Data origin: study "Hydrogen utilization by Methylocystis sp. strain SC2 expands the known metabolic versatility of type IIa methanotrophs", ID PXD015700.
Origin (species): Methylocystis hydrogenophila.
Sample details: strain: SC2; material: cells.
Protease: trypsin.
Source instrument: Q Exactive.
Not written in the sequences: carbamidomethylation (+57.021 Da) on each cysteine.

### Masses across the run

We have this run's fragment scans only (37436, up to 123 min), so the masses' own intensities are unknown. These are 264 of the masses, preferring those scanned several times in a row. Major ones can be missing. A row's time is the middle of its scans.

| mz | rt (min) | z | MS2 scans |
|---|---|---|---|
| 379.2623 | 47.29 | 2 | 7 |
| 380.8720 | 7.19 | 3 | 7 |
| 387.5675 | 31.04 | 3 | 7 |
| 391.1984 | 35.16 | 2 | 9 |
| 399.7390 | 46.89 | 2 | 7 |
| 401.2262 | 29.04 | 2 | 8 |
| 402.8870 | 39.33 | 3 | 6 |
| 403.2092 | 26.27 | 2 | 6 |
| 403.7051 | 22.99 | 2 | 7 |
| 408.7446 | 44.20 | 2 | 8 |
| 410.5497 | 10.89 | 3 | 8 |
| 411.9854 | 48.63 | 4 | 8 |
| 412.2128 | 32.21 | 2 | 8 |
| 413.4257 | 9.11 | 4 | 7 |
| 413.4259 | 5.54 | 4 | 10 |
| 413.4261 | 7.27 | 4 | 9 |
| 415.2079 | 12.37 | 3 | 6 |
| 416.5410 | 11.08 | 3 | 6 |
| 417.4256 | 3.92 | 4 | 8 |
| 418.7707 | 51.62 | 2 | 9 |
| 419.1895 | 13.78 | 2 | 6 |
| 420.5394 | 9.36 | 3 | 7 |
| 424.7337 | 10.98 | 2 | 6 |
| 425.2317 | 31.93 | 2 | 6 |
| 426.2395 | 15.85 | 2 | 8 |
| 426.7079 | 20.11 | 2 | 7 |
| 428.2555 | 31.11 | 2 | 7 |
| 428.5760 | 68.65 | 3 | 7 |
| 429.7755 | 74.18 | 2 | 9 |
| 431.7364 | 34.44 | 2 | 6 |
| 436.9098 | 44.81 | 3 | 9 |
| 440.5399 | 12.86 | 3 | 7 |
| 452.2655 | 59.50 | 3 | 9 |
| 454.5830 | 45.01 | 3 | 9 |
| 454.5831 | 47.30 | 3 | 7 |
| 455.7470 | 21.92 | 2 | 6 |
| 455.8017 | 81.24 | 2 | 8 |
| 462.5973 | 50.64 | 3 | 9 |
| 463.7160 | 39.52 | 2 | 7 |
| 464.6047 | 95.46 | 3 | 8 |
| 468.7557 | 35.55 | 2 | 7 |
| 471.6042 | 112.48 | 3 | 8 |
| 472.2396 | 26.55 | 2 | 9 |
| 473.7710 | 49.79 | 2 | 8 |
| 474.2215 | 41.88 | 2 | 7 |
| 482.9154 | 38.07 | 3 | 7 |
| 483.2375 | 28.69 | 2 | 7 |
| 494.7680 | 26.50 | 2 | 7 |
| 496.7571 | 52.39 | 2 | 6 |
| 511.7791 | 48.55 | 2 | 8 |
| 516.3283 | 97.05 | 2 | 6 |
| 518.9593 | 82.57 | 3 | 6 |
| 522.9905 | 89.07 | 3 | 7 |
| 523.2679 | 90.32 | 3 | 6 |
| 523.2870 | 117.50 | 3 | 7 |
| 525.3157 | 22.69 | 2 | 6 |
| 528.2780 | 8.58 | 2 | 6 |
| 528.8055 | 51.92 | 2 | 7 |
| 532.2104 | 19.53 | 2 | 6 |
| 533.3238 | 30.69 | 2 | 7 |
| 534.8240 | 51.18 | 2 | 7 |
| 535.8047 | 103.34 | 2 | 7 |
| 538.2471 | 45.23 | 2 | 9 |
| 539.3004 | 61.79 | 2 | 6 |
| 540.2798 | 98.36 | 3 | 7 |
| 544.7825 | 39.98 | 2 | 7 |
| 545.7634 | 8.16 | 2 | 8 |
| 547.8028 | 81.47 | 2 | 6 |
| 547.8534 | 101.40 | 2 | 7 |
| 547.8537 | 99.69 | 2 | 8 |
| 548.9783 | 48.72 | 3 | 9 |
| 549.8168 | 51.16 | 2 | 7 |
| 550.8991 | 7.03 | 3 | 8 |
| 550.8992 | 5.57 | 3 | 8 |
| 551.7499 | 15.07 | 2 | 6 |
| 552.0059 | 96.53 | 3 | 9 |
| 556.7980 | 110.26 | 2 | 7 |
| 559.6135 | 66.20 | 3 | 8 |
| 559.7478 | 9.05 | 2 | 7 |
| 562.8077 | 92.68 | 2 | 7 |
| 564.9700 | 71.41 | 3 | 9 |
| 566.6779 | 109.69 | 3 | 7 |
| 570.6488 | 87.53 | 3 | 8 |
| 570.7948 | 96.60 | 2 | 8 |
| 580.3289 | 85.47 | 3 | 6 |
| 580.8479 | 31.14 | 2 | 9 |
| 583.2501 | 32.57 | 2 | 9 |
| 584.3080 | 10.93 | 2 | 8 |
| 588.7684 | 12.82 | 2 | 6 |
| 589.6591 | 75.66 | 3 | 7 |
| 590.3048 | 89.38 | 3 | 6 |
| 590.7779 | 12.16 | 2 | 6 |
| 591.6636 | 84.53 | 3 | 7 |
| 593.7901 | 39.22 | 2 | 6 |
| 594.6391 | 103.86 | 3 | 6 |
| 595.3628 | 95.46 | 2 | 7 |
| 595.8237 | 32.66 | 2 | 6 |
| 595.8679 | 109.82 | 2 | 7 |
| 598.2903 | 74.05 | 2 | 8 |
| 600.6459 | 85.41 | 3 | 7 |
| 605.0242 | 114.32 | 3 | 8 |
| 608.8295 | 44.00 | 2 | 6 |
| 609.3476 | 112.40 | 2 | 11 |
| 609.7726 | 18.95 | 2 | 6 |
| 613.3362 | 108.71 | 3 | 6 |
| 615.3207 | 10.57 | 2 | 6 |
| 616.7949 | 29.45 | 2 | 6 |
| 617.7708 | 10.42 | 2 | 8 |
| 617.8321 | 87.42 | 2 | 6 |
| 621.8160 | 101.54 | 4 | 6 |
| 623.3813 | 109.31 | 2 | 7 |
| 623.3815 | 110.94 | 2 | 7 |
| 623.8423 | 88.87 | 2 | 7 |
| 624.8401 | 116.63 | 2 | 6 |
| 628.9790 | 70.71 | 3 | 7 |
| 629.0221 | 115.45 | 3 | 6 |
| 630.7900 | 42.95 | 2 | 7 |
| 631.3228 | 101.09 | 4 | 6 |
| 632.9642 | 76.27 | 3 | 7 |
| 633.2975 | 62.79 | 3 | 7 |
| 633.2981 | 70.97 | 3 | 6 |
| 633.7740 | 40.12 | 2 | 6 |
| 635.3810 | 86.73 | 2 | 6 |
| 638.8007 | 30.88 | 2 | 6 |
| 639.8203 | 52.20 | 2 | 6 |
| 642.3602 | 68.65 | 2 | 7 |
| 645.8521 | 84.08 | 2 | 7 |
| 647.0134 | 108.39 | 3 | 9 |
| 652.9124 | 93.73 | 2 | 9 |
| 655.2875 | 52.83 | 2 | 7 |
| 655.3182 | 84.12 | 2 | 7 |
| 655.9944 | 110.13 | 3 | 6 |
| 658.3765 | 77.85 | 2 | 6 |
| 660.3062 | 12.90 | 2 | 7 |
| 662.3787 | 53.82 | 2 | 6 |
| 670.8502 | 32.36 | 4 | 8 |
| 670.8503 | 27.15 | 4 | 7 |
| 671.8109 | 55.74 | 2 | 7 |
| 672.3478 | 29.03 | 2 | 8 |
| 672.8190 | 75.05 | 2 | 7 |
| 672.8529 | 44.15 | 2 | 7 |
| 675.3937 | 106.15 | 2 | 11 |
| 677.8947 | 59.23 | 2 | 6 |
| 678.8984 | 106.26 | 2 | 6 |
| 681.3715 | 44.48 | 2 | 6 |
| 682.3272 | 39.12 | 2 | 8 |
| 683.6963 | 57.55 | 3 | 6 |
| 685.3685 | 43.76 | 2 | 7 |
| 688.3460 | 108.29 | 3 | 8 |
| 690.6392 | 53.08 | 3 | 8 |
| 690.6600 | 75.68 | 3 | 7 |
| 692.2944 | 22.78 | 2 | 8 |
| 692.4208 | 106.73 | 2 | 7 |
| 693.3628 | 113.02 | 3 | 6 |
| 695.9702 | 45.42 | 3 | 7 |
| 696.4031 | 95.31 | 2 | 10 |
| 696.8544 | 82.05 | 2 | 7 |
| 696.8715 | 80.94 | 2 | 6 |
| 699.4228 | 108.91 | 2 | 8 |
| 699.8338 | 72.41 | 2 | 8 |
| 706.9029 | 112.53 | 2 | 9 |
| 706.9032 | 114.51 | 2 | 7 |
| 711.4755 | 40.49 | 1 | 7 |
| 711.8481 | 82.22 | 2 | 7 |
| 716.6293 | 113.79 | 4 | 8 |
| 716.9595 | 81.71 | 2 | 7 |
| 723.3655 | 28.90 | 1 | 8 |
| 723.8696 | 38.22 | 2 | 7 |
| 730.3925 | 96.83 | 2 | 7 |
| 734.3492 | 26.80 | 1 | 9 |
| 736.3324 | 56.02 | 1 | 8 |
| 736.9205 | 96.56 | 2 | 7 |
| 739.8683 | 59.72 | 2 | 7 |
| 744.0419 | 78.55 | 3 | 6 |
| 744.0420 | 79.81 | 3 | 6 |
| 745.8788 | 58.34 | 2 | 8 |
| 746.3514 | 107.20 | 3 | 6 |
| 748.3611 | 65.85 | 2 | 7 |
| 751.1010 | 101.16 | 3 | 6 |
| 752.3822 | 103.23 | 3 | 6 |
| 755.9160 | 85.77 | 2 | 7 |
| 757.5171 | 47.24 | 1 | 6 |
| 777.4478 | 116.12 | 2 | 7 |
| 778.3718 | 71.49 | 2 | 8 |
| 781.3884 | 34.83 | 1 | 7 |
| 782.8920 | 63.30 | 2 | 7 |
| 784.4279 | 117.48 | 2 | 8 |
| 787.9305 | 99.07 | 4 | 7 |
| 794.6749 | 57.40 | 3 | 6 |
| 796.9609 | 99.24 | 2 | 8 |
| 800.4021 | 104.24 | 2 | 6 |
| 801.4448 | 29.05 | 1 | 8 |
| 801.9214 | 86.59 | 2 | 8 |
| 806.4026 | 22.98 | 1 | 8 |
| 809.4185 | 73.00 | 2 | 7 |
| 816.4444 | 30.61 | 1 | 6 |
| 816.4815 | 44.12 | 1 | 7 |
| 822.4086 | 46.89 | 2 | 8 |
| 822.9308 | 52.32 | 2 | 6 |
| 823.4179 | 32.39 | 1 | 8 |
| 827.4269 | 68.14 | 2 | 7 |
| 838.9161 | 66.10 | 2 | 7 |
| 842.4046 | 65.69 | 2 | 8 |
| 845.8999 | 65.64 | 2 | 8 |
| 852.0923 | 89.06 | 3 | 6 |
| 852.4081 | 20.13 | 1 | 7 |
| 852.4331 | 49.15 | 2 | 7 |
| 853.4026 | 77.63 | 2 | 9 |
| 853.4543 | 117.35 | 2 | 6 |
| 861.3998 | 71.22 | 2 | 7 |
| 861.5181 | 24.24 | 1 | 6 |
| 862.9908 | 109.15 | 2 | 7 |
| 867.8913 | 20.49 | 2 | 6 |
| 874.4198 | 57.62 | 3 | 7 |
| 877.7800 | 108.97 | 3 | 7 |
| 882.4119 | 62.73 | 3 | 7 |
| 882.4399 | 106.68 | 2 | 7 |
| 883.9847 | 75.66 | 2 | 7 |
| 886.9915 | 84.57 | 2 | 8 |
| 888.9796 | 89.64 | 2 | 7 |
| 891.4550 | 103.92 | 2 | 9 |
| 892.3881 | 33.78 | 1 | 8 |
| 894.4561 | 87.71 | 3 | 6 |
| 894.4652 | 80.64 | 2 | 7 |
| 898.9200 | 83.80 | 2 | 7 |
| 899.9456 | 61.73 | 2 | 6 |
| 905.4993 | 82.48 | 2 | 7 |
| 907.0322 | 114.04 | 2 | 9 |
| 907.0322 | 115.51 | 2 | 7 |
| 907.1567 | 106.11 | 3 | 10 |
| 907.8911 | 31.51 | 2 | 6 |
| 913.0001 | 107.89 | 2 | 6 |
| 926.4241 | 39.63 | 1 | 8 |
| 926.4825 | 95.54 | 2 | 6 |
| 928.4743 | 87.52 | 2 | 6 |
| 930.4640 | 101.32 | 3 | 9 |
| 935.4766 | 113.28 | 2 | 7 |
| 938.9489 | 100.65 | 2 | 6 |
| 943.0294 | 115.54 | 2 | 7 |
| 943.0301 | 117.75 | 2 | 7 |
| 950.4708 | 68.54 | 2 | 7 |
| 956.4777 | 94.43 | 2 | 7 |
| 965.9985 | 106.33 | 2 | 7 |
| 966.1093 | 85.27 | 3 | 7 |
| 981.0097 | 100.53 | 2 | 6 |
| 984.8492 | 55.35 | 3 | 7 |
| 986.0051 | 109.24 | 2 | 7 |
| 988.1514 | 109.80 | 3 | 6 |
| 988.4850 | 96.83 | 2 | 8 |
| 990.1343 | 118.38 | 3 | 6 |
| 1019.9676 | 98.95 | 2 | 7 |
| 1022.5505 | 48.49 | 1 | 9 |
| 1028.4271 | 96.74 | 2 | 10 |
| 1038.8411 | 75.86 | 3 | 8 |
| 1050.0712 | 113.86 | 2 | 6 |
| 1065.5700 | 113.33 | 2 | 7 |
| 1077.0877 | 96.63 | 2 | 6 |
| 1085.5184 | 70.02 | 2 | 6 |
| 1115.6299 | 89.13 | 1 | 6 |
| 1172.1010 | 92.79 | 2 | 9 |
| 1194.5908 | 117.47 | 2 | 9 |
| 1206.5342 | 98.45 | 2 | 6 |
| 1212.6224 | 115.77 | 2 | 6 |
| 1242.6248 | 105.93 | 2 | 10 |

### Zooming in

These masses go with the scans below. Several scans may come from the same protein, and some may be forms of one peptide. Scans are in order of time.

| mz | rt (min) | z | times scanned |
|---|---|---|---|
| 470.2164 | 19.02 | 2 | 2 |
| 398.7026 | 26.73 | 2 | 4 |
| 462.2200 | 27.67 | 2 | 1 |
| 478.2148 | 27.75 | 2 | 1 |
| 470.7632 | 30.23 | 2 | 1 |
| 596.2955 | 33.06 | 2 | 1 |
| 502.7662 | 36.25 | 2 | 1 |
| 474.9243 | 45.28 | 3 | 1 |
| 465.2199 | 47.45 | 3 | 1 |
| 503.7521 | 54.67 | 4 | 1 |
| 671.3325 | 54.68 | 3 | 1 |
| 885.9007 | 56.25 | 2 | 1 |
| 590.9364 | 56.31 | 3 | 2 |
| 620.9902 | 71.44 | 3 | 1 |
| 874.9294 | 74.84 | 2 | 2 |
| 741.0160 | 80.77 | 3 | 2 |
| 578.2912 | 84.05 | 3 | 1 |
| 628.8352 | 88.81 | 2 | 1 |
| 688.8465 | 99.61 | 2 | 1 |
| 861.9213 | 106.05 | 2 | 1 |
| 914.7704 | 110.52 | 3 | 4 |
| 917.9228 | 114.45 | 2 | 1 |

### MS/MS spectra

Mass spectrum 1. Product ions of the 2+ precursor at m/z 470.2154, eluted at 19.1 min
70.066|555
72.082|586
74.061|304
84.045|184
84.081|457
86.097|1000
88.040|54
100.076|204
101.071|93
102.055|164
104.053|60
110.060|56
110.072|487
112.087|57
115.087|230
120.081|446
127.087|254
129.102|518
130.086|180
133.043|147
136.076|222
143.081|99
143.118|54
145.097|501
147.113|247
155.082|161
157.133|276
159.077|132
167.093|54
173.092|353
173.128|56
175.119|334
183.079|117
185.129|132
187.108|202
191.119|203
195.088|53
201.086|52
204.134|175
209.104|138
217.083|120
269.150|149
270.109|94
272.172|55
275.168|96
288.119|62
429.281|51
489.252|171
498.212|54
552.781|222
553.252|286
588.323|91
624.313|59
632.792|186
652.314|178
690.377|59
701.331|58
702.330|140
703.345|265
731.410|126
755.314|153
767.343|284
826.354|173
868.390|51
Plausible peptides: {"ATDVMM(ox)AGK": "50%", "ATDVM(ox)MAGK": "45%"}
Same sequence; the site is what is uncertain.
Marked peaks for the first candidate: y1 (147.113), y2 (204.134), y3 (275.168), y5 (553.252), y6 (652.314), y7 (767.343), y8 (868.390), b2 (173.092), b3 (288.119), y1-H2O (129.102), y1-NH3 (130.086), y2-NH3 (187.108), y5-CH4SO (489.252), y7-CH4SO (703.345), b2-H2O (155.082), b3-H2O (270.109), a2 (145.097), Imm-V (72.082), Imm-T (74.061), Imm-K-NH3 (84.081), Imm-D (88.040), Imm-M (104.053)

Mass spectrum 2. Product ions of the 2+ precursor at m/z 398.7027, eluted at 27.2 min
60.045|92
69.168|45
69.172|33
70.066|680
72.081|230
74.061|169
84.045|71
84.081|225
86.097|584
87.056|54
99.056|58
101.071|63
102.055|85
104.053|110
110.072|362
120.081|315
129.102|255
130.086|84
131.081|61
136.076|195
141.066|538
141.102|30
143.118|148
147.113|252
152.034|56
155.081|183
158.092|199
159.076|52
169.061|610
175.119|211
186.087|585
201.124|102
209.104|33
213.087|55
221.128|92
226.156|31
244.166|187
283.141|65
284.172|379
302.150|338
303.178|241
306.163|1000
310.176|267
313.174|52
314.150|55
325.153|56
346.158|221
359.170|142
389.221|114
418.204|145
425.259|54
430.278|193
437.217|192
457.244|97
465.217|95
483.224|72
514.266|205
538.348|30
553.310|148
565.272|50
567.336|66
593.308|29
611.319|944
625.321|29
Plausible peptides: {"ANPGFYK": "98%"}
Marked peaks: y1 (147.113), y2 (310.176), y3 (457.244), y4 (514.266), y5 (611.319), y5++ (306.163), b2 (186.087), b3 (283.141), y1-H2O (129.102), y1-NH3 (130.086), b2-NH3 (169.061), a2 (158.092), int PG (155.081), int PGF (302.150), int PGFY (465.217), Imm-P (70.066), Imm-K-NH3 (84.081), Imm-N (87.056), Imm-F (120.081), Imm-Y (136.076)

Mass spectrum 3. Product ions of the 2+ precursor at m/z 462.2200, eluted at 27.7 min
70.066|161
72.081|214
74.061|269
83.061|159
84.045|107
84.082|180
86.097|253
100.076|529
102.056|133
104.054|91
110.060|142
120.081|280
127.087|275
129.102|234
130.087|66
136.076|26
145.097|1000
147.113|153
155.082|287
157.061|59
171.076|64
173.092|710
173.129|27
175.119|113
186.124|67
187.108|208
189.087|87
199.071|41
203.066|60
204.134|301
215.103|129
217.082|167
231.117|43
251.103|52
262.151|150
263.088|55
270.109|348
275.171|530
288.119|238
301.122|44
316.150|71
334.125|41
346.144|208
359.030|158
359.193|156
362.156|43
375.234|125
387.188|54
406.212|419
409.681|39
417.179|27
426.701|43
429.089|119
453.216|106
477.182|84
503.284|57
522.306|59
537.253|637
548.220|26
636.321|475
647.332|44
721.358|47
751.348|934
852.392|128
Plausible peptides: {"ATDVMMAGK": "99%"}
Marked peaks: y1 (147.113), y2 (204.134), y3 (275.171), y4 (406.212), y5 (537.253), y6 (636.321), y7 (751.348), y8 (852.392), y8++ (426.701), b2 (173.092), b3 (288.119), b4 (387.188), y1-H2O (129.102), y1-NH3 (130.087), y2-H2O (186.124), y2-NH3 (187.108), b2-H2O (155.082), b3-H2O (270.109), a2 (145.097), a4 (359.193), parent-H2O++ (453.216), int TD-CO (189.087), int TD-H2O (199.071), int DV (215.103), int TD (217.082), int VM (231.117), int MM (263.088), int TDV (316.150), int MMA (334.125), int DVM (346.144), int VMM (362.156), int DVMM (477.182), Imm-V (72.081), Imm-T (74.061), Imm-K-NH3 (84.082), Imm-M (104.054)

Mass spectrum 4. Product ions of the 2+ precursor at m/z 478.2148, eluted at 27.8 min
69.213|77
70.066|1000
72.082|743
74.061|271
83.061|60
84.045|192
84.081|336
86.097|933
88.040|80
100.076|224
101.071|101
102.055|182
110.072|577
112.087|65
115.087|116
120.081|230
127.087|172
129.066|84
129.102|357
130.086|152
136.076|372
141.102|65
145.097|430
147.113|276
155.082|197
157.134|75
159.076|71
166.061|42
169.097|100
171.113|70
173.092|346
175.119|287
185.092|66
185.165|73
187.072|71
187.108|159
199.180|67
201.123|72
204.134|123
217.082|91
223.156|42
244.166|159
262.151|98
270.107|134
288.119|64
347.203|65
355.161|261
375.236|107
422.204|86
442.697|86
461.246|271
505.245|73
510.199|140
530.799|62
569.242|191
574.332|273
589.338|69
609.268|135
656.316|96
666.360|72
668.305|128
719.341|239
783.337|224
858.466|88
Against scan 3, the neutral mass is about 31.99 Da heavier. Recurring here: scan 3's b2, b3, y1 and y2. Shifted by that mass, divided by the ion's charge: that scan's y5 to 569.242, y6 to 668.305, y7 to 783.337, y8++ to 442.697.
Plausible peptides: {"ATDVM(ox)M(ox)AGK": "99%"}
Marked peaks: y1 (147.113), y2 (204.134), y4 (422.204), y5 (569.242), y6 (668.305), y7 (783.337), y8++ (442.697), b2 (173.092), b3 (288.119), y1-H2O (129.102), y1-NH3 (130.086), y2-NH3 (187.108), y5-CH4SO (505.245), y7-CH4SO (719.341), b2-H2O (155.082), b3-H2O (270.107), a2 (145.097), Imm-V (72.082), Imm-T (74.061), Imm-K-NH3 (84.081), Imm-D (88.040)

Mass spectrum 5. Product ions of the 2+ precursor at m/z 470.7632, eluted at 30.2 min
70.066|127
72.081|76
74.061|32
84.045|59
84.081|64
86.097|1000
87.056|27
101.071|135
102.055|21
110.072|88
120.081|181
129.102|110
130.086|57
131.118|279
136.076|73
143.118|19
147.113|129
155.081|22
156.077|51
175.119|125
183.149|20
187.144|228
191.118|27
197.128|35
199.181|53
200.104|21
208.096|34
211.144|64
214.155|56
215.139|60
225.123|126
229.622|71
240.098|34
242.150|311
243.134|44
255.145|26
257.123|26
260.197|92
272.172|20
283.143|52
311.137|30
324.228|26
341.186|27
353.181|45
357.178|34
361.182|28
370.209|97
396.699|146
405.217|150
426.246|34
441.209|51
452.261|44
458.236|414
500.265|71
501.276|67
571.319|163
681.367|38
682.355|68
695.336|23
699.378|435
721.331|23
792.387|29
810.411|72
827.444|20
Plausible peptides: {"LQQLPGER": "99%"}
Marked peaks: y1 (175.119), y3 (361.182), y4 (458.236), y4++ (229.622), y5 (571.319), y6 (699.378), y7 (827.444), b2 (242.150), b3 (370.209), y4-NH3 (441.209), y6-H2O (681.367), y6-NH3 (682.355), y6-H2O++ (341.186), y7-NH3 (810.411), y7-H2O++ (405.217), b2-NH3 (225.123), b3-NH3 (353.181), a2 (214.155), int PG (155.081), int LP-CO (183.149), int LP (211.144), int QQ (257.123), Imm-P (70.066), Imm-E-H2O (84.045), Imm-L/I (86.097), Imm-Q (101.071), Imm-E (102.055)

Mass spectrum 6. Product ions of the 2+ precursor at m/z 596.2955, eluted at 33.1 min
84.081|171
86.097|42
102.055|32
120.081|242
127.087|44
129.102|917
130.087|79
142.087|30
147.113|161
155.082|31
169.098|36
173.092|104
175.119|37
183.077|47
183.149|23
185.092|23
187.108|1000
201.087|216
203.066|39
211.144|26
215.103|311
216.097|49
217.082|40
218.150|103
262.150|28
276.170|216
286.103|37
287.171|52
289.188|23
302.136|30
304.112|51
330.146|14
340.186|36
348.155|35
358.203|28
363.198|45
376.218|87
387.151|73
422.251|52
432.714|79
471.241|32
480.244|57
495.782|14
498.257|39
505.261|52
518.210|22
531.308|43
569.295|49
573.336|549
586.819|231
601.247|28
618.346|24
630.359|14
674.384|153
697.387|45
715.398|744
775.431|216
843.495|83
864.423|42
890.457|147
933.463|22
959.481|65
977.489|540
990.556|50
Plausible peptides: {"DVSDTTPITSR": "99%"}
Marked peaks: y1 (175.119), y2 (262.150), y3 (363.198), y5 (573.336), y5++ (287.171), y6 (674.384), y7 (775.431), y8 (890.457), y9 (977.489), b2 (215.103), b3 (302.136), b5 (518.210), y9-H2O (959.481), y9-H2O++ (480.244), b6-H2O (601.247), a2 (187.108), int PI-CO (183.149), int SD (203.066), int PI (211.144), int DT (217.082), int SDT-H2O (286.103), int SDT (304.112), Imm-L/I (86.097)
Further peaks fit a co-eluting peptide: EAFKPIESAAK/2 at m/z 595.82, with y1 (147.113), b2 (201.087), y2 (218.150), y3 (289.188), b3 (348.155), y4 (376.218), y5 (505.261), y6 (618.346), y7 (715.398), y8 (843.495), y9 (990.556)

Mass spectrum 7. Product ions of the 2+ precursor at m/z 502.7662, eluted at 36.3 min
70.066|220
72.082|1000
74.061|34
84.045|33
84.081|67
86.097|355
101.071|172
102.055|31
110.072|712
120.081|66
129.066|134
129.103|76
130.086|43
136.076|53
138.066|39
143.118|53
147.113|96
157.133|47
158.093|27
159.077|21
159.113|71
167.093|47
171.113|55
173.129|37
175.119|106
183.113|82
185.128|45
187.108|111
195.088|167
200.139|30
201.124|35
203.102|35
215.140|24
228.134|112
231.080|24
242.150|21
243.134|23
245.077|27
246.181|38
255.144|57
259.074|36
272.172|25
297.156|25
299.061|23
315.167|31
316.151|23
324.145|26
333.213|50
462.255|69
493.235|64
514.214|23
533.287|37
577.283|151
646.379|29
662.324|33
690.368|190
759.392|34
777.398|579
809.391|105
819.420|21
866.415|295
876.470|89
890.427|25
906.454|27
Plausible peptides: {"GAVSLDESVK": "99%"}
Marked peaks: y1 (147.113), y2 (246.181), y3 (333.213), y4 (462.255), y5 (577.283), y6 (690.368), y7 (777.398), y8 (876.470), b2 (129.066), b3 (228.134), b4 (315.167), y1-H2O (129.103), y1-NH3 (130.086), y7-H2O (759.392), b4-H2O (297.156), a2 (101.071), a3 (200.139), int AV-CO (143.118), int VS-CO (159.113), int AV (171.113), int SL-CO (173.129), int SL-H2O (183.113), int VS (187.108), int SL (201.124), int DE (245.077), int SLD (316.151), Imm-V (72.082), Imm-E-H2O (84.045), Imm-K-NH3 (84.081), Imm-L/I (86.097), Imm-E (102.055)
Further peaks fit a co-eluting peptide: HGFENFPR/2 at m/z 502.24, with y1 (175.119), b2 (195.088), y2 (272.172), y4 (533.287), y5 (662.324), y6 (809.391), y7 (866.415)

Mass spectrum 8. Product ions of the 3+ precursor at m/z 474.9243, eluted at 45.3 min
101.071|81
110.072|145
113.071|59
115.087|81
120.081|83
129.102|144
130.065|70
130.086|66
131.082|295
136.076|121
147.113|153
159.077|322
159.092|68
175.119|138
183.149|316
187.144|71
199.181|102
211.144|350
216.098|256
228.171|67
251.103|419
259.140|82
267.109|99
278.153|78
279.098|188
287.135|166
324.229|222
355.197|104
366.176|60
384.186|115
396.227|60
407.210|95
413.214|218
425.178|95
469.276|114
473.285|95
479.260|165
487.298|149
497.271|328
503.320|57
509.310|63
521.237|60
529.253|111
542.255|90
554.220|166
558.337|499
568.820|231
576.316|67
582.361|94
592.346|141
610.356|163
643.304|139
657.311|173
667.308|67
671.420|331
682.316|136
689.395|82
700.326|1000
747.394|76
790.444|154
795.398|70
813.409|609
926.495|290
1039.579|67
Plausible peptides: {"TGGAPLLIGTEHEK": "99%"}
Marked peaks: y1 (147.113), y3 (413.214), y4 (542.255), y5 (643.304), y6 (700.326), y7 (813.409), y7++ (407.210), y8 (926.495), y9 (1039.579), y10++ (568.820), b2 (159.077), b3 (216.098), b4 (287.135), b5 (384.186), b6 (497.271), b7 (610.356), y1-H2O (129.102), y1-NH3 (130.086), y6-H2O (682.316), y7-H2O (795.398), b5-H2O (366.176), b6-H2O (479.260), b7-H2O (592.346), a2 (131.082), a4 (259.140), a6 (469.276), a7 (582.361), int PL-CO (183.149), int PL (211.144), int EH (267.109), int PLL (324.229), int GTEH (425.178), Imm-H (110.072)

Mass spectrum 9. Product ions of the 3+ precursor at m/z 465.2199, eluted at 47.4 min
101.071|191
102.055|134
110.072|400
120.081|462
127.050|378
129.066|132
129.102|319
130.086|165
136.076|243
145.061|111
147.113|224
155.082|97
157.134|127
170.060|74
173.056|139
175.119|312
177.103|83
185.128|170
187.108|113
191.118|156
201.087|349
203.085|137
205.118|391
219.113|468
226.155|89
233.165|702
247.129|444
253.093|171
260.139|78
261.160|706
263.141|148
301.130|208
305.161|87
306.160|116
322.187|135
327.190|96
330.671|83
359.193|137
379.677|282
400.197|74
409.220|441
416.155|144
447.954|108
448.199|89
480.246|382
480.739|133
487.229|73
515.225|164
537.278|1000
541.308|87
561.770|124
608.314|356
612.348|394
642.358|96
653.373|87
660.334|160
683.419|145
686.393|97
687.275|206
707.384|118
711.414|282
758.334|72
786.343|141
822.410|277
Plausible peptides: {"GDVYHDVAGASFR": "99%"}
Marked peaks: y1 (175.119), y2 (322.187), y3 (409.220), y5 (537.278), y6 (608.314), y7 (707.384), y8 (822.410), y10++ (561.770), b2 (173.056), b6 (687.275), b7 (786.343), y2-NH3 (305.161), y5-H2O++ (260.139), a2 (145.061), int VYH (400.197), int YHD (416.155), int DVYH (515.225), Imm-H (110.072), Imm-F (120.081), Imm-Y (136.076)

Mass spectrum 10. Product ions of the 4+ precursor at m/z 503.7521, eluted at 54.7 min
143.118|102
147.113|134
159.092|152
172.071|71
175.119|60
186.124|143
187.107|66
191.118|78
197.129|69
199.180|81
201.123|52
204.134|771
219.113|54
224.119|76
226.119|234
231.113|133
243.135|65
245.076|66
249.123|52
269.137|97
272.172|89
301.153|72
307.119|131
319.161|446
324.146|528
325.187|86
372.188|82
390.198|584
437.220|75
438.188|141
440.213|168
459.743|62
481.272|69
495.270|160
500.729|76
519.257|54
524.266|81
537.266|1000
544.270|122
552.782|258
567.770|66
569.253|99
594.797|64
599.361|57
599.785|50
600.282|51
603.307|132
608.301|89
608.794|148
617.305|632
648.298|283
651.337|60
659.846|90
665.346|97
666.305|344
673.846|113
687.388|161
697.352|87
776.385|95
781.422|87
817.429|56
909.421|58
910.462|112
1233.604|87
Plausible peptides: {"WHNVKPQVDEIEFADGK": "99%"}
Marked peaks: y1 (147.113), y2 (204.134), y3 (319.161), y4 (390.198), y6 (666.305), b2 (324.146), b3 (438.188), b5 (665.346), b8++ (495.270), b9++ (552.782), b10 (1233.604), b10++ (617.305), b11++ (673.846), y2-H2O (186.124), y2-NH3 (187.107), y3-H2O (301.153), y4-H2O (372.188), y5-H2O (519.257), y6-H2O (648.298), b7-NH3++ (437.220), b9-NH3++ (544.270), b10-H2O++ (608.301), b10-NH3++ (608.794), int FA-CO (191.118), int FA (219.113), int PQ (226.119), int EI (243.135), int DE (245.076), int PQV (325.187), int PQVD (440.213), int PQVDE (569.253), Imm-W (159.092)

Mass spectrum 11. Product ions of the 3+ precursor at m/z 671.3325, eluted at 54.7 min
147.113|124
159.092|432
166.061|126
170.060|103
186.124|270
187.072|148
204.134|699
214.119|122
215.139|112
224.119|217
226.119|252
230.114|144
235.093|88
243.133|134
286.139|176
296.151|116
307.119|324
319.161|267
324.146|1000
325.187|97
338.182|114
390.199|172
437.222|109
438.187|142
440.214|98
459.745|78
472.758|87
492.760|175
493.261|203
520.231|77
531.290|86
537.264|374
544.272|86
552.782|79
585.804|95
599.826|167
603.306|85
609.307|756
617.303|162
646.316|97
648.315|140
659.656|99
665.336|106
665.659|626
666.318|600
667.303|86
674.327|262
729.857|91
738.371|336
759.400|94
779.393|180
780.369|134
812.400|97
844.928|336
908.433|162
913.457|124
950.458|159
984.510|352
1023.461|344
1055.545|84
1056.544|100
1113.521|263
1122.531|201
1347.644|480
Same neutral mass as scan 10, in a different charge state and at about the same time. The peaks in common include that scan's b2, b3, b9++, b10++, y1, y2, y3 and y4.
Plausible peptides: {"WHNVKPQVDEIEFADGK": "99%"}
Marked peaks: y1 (147.113), y2 (204.134), y3 (319.161), y4 (390.199), y7 (779.393), y8 (908.433), y9 (1023.461), y10 (1122.531), y12 (1347.644), y12++ (674.327), y15++ (844.928), y16++ (913.457), y16+++ (609.307), b2 (324.146), b3 (438.187), b9++ (552.782), b10++ (617.303), b12++ (738.371), y2-H2O (186.124), b4-NH3 (520.231), b7-NH3++ (437.222), b9-NH3++ (544.272), b12-NH3++ (729.857), a2 (296.151), parent-H2O+++ (665.336), parent-NH3+++ (665.659), int AD (187.072), int NV (214.119), int EI-CO (215.139), int PQ (226.119), int EI (243.133), int PQV (325.187), int PQVD (440.214), Imm-W (159.092)

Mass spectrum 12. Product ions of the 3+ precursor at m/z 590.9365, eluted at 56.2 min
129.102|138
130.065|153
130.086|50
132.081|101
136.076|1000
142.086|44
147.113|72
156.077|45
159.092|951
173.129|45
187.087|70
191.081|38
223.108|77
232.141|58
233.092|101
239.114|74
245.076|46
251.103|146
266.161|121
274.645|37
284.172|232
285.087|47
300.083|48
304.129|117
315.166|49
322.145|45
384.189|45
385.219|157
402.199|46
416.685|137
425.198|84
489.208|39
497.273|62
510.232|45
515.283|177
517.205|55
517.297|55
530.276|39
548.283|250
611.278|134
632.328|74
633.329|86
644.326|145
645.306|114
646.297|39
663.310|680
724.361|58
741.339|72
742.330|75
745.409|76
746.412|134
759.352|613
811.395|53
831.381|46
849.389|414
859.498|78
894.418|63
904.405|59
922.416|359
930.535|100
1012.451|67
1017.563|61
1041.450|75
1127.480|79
Plausible peptides: {"KGESLEDYWDYTHK": "99%"}
Marked peaks: y1 (147.113), y2 (284.172), y3 (385.219), y4 (548.283), y4++ (274.645), y5 (663.310), y6 (849.389), y6++ (425.198), y7 (1012.451), y8 (1127.480), b3 (315.166), b4 (402.199), b5 (515.283), b6 (644.326), b7 (759.352), b8 (922.416), y1-H2O (129.102), y1-NH3 (130.086), y2-H2O (266.161), y4-H2O (530.276), y6-H2O (831.381), y6-NH3++ (416.685), b4-H2O (384.189), b5-H2O (497.273), b7-H2O (741.339), b7-NH3 (742.330), b8-H2O (904.405), a8 (894.418), int TH (239.114), int ED (245.076), int DYTH (517.205), Imm-Y (136.076), Imm-W (159.092)

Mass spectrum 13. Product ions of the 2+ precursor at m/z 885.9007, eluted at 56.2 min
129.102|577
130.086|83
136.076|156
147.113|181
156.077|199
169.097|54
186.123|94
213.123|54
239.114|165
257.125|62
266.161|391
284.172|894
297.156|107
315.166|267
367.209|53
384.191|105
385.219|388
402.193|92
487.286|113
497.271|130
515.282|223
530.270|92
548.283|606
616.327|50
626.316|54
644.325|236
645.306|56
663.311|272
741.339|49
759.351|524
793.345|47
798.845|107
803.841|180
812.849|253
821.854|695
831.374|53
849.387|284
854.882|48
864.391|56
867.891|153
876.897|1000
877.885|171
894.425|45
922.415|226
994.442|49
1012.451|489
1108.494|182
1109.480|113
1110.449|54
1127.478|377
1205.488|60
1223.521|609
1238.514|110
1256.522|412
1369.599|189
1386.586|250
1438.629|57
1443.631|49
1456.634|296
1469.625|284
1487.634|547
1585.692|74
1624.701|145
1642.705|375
The same neutral mass as scan 12, at another charge and at about the same time. The peaks in common include that scan's y1, y2, y3, y4, y5, y6, y7 and y8.
Plausible peptides: {"KGESLEDYWDYTHK": "99%"}
Marked peaks: y1 (147.113), y2 (284.172), y3 (385.219), y4 (548.283), y5 (663.311), y6 (849.387), y7 (1012.451), y8 (1127.478), y9 (1256.522), y10 (1369.599), y11 (1456.634), y12 (1585.692), y12++ (793.345), y13 (1642.705), y13++ (821.854), b2 (186.123), b3 (315.166), b5 (515.282), b6 (644.325), b7 (759.351), b8 (922.415), b9 (1108.494), b10 (1223.521), b11 (1386.586), b12 (1487.634), b13 (1624.701), b13++ (812.849), y1-H2O (129.102), y1-NH3 (130.086), y2-H2O (266.161), y3-H2O (367.209), y4-H2O (530.270), y6-H2O (831.374), y7-H2O (994.442), y8-NH3 (1110.449), y9-H2O (1238.514), y11-H2O (1438.629), b2-NH3 (169.097), b3-H2O (297.156), b4-H2O (384.191), b5-H2O (497.271), b6-H2O (626.316), b7-H2O (741.339), b12-H2O (1469.625), b13-H2O++ (803.841), a5 (487.286), a6 (616.327), a8 (894.425), parent-H2O++ (876.897), int TH (239.114), Imm-Y (136.076)

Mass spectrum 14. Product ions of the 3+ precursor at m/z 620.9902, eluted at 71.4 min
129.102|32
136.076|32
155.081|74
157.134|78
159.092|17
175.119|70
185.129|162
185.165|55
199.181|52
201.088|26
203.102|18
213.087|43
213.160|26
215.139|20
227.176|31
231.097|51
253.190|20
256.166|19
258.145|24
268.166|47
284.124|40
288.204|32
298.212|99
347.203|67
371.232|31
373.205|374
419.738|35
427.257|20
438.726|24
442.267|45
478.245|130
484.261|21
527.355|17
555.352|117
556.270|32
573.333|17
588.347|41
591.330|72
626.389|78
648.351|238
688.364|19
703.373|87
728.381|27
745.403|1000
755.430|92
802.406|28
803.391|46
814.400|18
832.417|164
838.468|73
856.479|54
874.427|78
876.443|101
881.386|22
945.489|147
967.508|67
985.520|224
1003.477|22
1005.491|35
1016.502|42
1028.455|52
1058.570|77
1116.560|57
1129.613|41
Plausible peptides: {"KEIAIAETEMPGLMATR": "99%"}
Marked peaks: y1 (175.119), y3 (347.203), y4 (478.245), y5 (591.330), y6 (648.351), y7 (745.403), y7++ (373.205), y8 (876.443), y8++ (438.726), y9 (1005.491), y15++ (802.406), b2 (258.145), b3 (371.232), b4 (442.267), b5 (555.352), b6 (626.389), b7 (755.430), b8 (856.479), b9 (985.520), b10 (1116.560), y7-NH3 (728.381), b8-H2O (838.468), b8-H2O++ (419.738), b9-H2O (967.508), b9-H2O++ (484.261), a5 (527.355), int PG (155.081), int IA-CO (157.134), int IA (185.129), int AE (201.088), int ET-CO (203.102), int ET-H2O (213.087), int ET (231.097), int AIA (256.166), int PGL (268.166), int IAI (298.212), int EIAI (427.257)

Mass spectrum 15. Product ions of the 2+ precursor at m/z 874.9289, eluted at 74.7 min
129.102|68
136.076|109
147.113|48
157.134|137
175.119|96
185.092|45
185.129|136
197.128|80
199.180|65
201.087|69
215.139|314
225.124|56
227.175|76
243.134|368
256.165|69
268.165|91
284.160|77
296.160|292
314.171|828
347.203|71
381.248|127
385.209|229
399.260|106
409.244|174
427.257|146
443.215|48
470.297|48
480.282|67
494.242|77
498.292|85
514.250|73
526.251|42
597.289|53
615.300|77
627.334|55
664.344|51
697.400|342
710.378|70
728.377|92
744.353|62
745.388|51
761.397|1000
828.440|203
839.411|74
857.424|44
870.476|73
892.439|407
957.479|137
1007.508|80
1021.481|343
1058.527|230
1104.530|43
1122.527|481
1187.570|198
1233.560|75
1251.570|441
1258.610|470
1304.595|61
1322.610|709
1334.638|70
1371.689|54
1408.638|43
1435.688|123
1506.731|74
Plausible peptides: {"EIAIAETEMPGLM(ox)ATR": "99%"}
Marked peaks: y1 (175.119), y3 (347.203), y4 (494.242), y6 (664.344), y7 (761.397), y8 (892.439), y9 (1021.481), y10 (1122.527), y11 (1251.570), y12 (1322.610), y13 (1435.688), y14 (1506.731), b2 (243.134), b3 (314.171), b4 (427.257), b5 (498.292), b6 (627.334), b7 (728.377), b8 (857.424), y7-CH4SO (697.400), y8-CH4SO (828.440), y9-CH4SO (957.479), y10-CH4SO (1058.527), y11-CH4SO (1187.570), y11-H2O (1233.560), y12-CH4SO (1258.610), y12-H2O (1304.595), y13-CH4SO (1371.689), b2-H2O (225.124), b3-H2O (296.160), b4-H2O (409.244), b5-H2O (480.282), b7-H2O (710.378), b8-H2O (839.411), a2 (215.139), a4 (399.260), a5 (470.297), int IA-CO (157.134), int IA (185.129), int AE (201.087), int AIA (256.165), int PGL (268.165), int AIAE (385.209)

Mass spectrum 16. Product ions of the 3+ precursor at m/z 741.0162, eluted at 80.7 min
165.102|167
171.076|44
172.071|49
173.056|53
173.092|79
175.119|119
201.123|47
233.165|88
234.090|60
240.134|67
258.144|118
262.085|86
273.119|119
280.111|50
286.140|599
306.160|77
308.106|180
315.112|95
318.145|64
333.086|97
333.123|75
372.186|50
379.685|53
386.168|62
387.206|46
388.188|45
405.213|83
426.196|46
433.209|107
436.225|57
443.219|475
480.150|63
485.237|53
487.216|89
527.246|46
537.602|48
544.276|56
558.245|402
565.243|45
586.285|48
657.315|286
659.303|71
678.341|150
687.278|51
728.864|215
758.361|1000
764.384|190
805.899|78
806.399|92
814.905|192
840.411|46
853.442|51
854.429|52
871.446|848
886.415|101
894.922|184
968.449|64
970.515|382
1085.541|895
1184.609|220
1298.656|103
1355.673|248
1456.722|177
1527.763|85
Plausible peptides: {"GDIFCTATGNVDVITVDHMR": "99%"}
Marked peaks: y1 (175.119), y2 (306.160), y3 (443.219), y4 (558.245), y5 (657.315), y6 (758.361), y6++ (379.685), y7 (871.446), y7++ (436.225), y8 (970.515), y9 (1085.541), y10 (1184.609), y11 (1298.656), y12 (1355.673), y12++ (678.341), y13 (1456.722), y13++ (728.864), y14 (1527.763), y14++ (764.384), y15++ (814.905), y16++ (894.922), y17++ (968.449), b2 (173.056), b3 (286.140), b4 (433.209), y3-NH3 (426.196), y7-H2O (853.442), y15-H2O++ (805.899), y15-NH3++ (806.399), y16-NH3++ (886.415), a3 (258.144), a4 (405.213), int GN (172.071), int TA (173.092), int TV (201.123), int CT-CO (234.090), int CT (262.085), int TGN (273.119), int FC-CO (280.111), int FC (308.106), int CTA-H2O (315.112), int CTA (333.123), int TGNV (372.186), int GNVD (386.168)

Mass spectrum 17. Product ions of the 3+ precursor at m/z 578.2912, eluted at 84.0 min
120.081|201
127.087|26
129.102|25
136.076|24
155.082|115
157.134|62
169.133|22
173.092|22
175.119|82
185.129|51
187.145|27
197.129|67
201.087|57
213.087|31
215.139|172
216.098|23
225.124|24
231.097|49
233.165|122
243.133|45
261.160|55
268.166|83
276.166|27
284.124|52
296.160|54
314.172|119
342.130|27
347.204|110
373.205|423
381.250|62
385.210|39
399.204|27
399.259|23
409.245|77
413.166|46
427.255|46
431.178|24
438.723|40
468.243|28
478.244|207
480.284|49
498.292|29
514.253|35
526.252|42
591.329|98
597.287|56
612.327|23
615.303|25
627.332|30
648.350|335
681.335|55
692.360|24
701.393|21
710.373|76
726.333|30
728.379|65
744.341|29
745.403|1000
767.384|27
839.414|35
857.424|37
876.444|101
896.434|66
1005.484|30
Against scan 15, the neutral mass is about 15.99 Da lighter. Recurring here: that scan's b3, b4, b5, b6, b7, b8, y1 and y3. Shifted by that mass: that scan's y4 to 478.244, y6 to 648.350, y7 to 745.403, y8 to 876.444, y9 to 1005.484.
Plausible peptides: {"EIAIAETEMPGLMATR": "99%"}
Marked peaks: y1 (175.119), y2 (276.166), y3 (347.204), y4 (478.244), y5 (591.329), y6 (648.350), y7 (745.403), y7++ (373.205), y8 (876.444), y8++ (438.723), y9 (1005.484), b2 (243.133), b3 (314.172), b4 (427.255), b5 (498.292), b6 (627.332), b7 (728.379), b8 (857.424), b2-H2O (225.124), b3-H2O (296.160), b4-H2O (409.245), b5-H2O (480.284), b7-H2O (710.373), b8-H2O (839.414), a2 (215.139), a4 (399.259), int PG-CO (127.087), int PG (155.082), int IA-CO (157.134), int AT (173.092), int IA (185.129), int AE (201.087), int ET-H2O (213.087), int ET (231.097), int PGL (268.166), int AIAE (385.210), int MPGL (399.204), int AETE (431.178)

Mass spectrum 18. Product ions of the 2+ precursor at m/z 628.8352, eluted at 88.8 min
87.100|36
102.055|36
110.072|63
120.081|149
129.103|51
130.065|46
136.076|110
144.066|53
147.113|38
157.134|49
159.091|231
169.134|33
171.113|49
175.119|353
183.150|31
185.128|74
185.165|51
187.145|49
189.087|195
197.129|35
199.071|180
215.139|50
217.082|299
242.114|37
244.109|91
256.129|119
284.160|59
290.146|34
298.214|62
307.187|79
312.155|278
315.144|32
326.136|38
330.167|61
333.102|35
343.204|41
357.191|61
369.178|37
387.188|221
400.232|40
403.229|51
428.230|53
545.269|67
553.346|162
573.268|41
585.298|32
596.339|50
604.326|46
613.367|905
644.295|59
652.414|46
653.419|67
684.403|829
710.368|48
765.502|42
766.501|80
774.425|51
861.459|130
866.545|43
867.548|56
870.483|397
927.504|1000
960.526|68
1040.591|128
Plausible peptides: {"DTLGWAPILDR": "99%"}
Marked peaks: y1 (175.119), y2 (290.146), y3 (403.229), y5 (613.367), y5++ (307.187), y6 (684.403), y7 (870.483), y8 (927.504), y9 (1040.591), b2 (217.082), b3 (330.167), b4 (387.188), b5 (573.268), y5-NH3 (596.339), b2-H2O (199.071), b3-H2O (312.155), b4-H2O (369.178), a2 (189.087), a5 (545.269), int LG (171.113), int TL-CO (187.145), int TL-H2O (197.129), int TL (215.139), int GW (244.109), int GWA (315.144), int LGW (357.191), int LGWA (428.230), Imm-W (159.091)
Further peaks fit a co-eluting peptide: LALVSGLMAAGVR/2 at m/z 629.37, with b2 (185.128), b3 (298.214), y6 (604.326), y8 (774.425), y9 (861.459), y10 (960.526)

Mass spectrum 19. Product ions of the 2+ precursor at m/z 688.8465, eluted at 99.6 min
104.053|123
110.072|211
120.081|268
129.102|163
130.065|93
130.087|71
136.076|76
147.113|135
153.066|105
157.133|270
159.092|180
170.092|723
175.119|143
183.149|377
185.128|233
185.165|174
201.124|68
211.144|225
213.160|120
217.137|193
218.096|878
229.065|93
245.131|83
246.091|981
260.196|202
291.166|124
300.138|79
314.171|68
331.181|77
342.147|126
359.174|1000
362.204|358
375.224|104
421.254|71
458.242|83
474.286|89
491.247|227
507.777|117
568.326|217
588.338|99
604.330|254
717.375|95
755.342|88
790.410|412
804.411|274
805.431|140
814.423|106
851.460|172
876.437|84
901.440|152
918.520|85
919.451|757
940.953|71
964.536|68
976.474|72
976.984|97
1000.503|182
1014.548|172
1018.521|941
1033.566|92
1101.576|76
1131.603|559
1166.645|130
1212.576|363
Plausible peptides: {"NMLVEWLEAGSK": "99%"}
Marked peaks: y1 (147.113), y3 (291.166), y4 (362.204), y5 (491.247), y6 (604.330), y7 (790.410), y8 (919.451), y9 (1018.521), y10 (1131.603), b2 (246.091), b3 (359.174), b4 (458.242), y1-H2O (129.102), y1-NH3 (130.087), y8-H2O (901.440), y9-H2O (1000.503), b2-NH3 (229.065), b3-NH3 (342.147), b11-H2O (1212.576), a2 (218.096), a3 (331.181), int LV-CO (185.165), int LV (213.160), int ML-CO (217.137), int ML (245.131), int LEA (314.171), Imm-M (104.053), Imm-W (159.092)

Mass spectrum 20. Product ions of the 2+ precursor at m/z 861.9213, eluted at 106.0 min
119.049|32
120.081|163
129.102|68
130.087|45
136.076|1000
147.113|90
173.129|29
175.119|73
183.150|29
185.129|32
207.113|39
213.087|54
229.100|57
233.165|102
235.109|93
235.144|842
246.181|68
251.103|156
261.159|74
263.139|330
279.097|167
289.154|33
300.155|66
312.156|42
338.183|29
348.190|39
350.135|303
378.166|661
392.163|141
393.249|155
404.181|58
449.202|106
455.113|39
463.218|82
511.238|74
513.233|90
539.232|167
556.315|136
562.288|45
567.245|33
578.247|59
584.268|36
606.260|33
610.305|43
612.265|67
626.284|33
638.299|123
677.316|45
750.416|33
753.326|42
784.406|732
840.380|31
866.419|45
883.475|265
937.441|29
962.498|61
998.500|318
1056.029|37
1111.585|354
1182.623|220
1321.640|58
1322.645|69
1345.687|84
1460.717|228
Plausible peptides: {"YVDYALDVPMYFVK": "99%"}
Marked peaks: y1 (147.113), y2 (246.181), y3 (393.249), y4 (556.315), y6 (784.406), y7 (883.475), y8 (998.500), y9 (1111.585), y10 (1182.623), y11 (1345.687), y12 (1460.717), b2 (263.139), b3 (378.166), b5 (612.265), b7 (840.380), y1-H2O (129.102), y1-NH3 (130.087), a2 (235.144), a5 (584.268), int AL (185.129), int YA-CO (207.113), int PM (229.100), int YA (235.109), int DY-CO (251.103), int DY (279.097), int ALD (300.155), int DVP (312.156), int YAL (348.190), int DYA (350.135), int PMY (392.163), int VDYA (449.202), int DYAL (463.218), int PMYF (539.232), int PMYFV (638.299), Imm-F (120.081), Imm-Y (136.076)

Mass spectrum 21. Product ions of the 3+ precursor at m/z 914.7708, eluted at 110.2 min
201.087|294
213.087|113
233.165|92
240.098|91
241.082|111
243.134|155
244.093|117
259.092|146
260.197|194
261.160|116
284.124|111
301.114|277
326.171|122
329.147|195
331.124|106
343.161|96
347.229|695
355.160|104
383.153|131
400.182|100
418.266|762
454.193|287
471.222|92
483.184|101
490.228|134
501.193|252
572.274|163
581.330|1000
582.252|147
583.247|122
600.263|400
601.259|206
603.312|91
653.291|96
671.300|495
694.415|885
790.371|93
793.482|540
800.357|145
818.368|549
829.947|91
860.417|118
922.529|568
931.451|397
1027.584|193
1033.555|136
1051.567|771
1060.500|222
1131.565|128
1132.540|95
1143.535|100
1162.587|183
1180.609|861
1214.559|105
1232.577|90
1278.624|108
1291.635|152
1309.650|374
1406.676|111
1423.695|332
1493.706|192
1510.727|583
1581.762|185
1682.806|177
Plausible peptides: {"AEQGDVAFLETASNEEEEVLYASIK": "99%"}
Marked peaks: y2 (260.197), y3 (347.229), y4 (418.266), y5 (581.330), y6 (694.415), y7 (793.482), y8 (922.529), y9 (1051.567), y10 (1180.609), y11 (1309.650), y12 (1423.695), y13 (1510.727), y14 (1581.762), y15 (1682.806), b2 (201.087), b3 (329.147), b5 (501.193), b6 (600.263), b7 (671.300), b8 (818.368), b9 (931.451), b10 (1060.500), b12 (1232.577), y9-H2O (1033.555), y11-H2O (1291.635), y12-NH3 (1406.676), y13-NH3 (1493.706), b5-H2O (483.184), b6-H2O (582.252), b7-H2O (653.291), b8-H2O (800.357), b11-H2O (1143.535), b12-H2O (1214.559), a8 (790.371), int FL-CO (233.165), int EE-H2O (241.082), int LE (243.134), int NE (244.093), int EE (259.092), int FL (261.160), int QGD (301.114), int SNE (331.124), int GDVA (343.161), int QGDV (400.182)

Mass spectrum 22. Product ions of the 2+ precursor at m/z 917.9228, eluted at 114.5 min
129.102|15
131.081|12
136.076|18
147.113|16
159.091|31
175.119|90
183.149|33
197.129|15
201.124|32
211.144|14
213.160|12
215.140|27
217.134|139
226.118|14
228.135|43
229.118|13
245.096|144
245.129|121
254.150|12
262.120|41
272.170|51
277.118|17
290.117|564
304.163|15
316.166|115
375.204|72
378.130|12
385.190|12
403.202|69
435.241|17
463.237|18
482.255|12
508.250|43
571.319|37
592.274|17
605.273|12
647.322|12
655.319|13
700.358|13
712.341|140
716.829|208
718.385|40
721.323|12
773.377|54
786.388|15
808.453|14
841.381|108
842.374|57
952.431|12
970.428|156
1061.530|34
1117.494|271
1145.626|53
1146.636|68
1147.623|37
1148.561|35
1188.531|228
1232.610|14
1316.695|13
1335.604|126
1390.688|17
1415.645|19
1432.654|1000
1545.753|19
Plausible peptides: unknown

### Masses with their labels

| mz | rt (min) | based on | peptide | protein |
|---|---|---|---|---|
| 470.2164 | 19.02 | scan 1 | ATDVMM(ox)AGK (site uncertain) | ahcY |
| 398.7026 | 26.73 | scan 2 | ANPGFYK | ahcY |
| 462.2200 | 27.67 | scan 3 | ATDVMMAGK | ahcY |
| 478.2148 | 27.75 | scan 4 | ATDVM(ox)M(ox)AGK | ahcY |
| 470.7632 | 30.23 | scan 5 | LQQLPGER | Glutamate--cysteine ligase (A0ABX6EMQ3) |
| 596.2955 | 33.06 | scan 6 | DVSDTTPITSR | Glutamate--cysteine ligase (A0ABX6EMQ3) |
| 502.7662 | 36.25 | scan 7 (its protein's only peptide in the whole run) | GAVSLDESVK | xseB (rests on one peptide) |
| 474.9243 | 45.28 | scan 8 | TGGAPLLIGTEHEK | Glutamate--cysteine ligase (A0ABX6EMQ3) |
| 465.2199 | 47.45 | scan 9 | GDVYHDVAGASFR | Glutamate--cysteine ligase (A0ABX6EMQ3) |
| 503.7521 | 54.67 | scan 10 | WHNVKPQVDEIEFADGK | ahcY |
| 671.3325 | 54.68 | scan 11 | WHNVKPQVDEIEFADGK | ahcY |
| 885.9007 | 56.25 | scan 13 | KGESLEDYWDYTHK | ahcY |
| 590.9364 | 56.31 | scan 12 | KGESLEDYWDYTHK | ahcY |
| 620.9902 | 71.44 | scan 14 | KEIAIAETEMPGLMATR | ahcY |
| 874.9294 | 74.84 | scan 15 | EIAIAETEMPGLM(ox)ATR | ahcY |
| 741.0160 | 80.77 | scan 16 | GDIFCTATGNVDVITVDHMR | ahcY |
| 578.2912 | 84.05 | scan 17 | EIAIAETEMPGLMATR | ahcY |
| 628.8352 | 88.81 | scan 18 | DTLGWAPILDR | Glutamate--cysteine ligase (A0ABX6EMQ3) |
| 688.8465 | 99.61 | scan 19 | NMLVEWLEAGSK | Glutamate--cysteine ligase (A0ABX6EMQ3) |
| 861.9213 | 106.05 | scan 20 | YVDYALDVPMYFVK | Glutamate--cysteine ligase (A0ABX6EMQ3) |
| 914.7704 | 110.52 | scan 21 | AEQGDVAFLETASNEEEEVLYASIK | ahcY |
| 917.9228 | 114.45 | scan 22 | unassigned | - |

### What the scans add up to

- Scans 1, 2, 3, 4, 10, 11, 12, 13, 14, 15, 16, 17 and 21: 8 peptides of Adenosylhomocysteinase (ahcY, A0A3G8M056, Methylocystis rosea). These scans cover residues 22-38, 105-118, 148-172, 177-183, 245-253, 308-327 and 355-371 of its 469 residues.
- Scans 5, 6, 8, 9, 18, 19 and 20: 7 peptides of Glutamate--cysteine ligase (F7D13_14720, A0ABX6EMQ3, Methylocystis rosea). These scans cover residues 4-40, 71-81, 260-273, 275-287 and 294-301 of its 462 residues.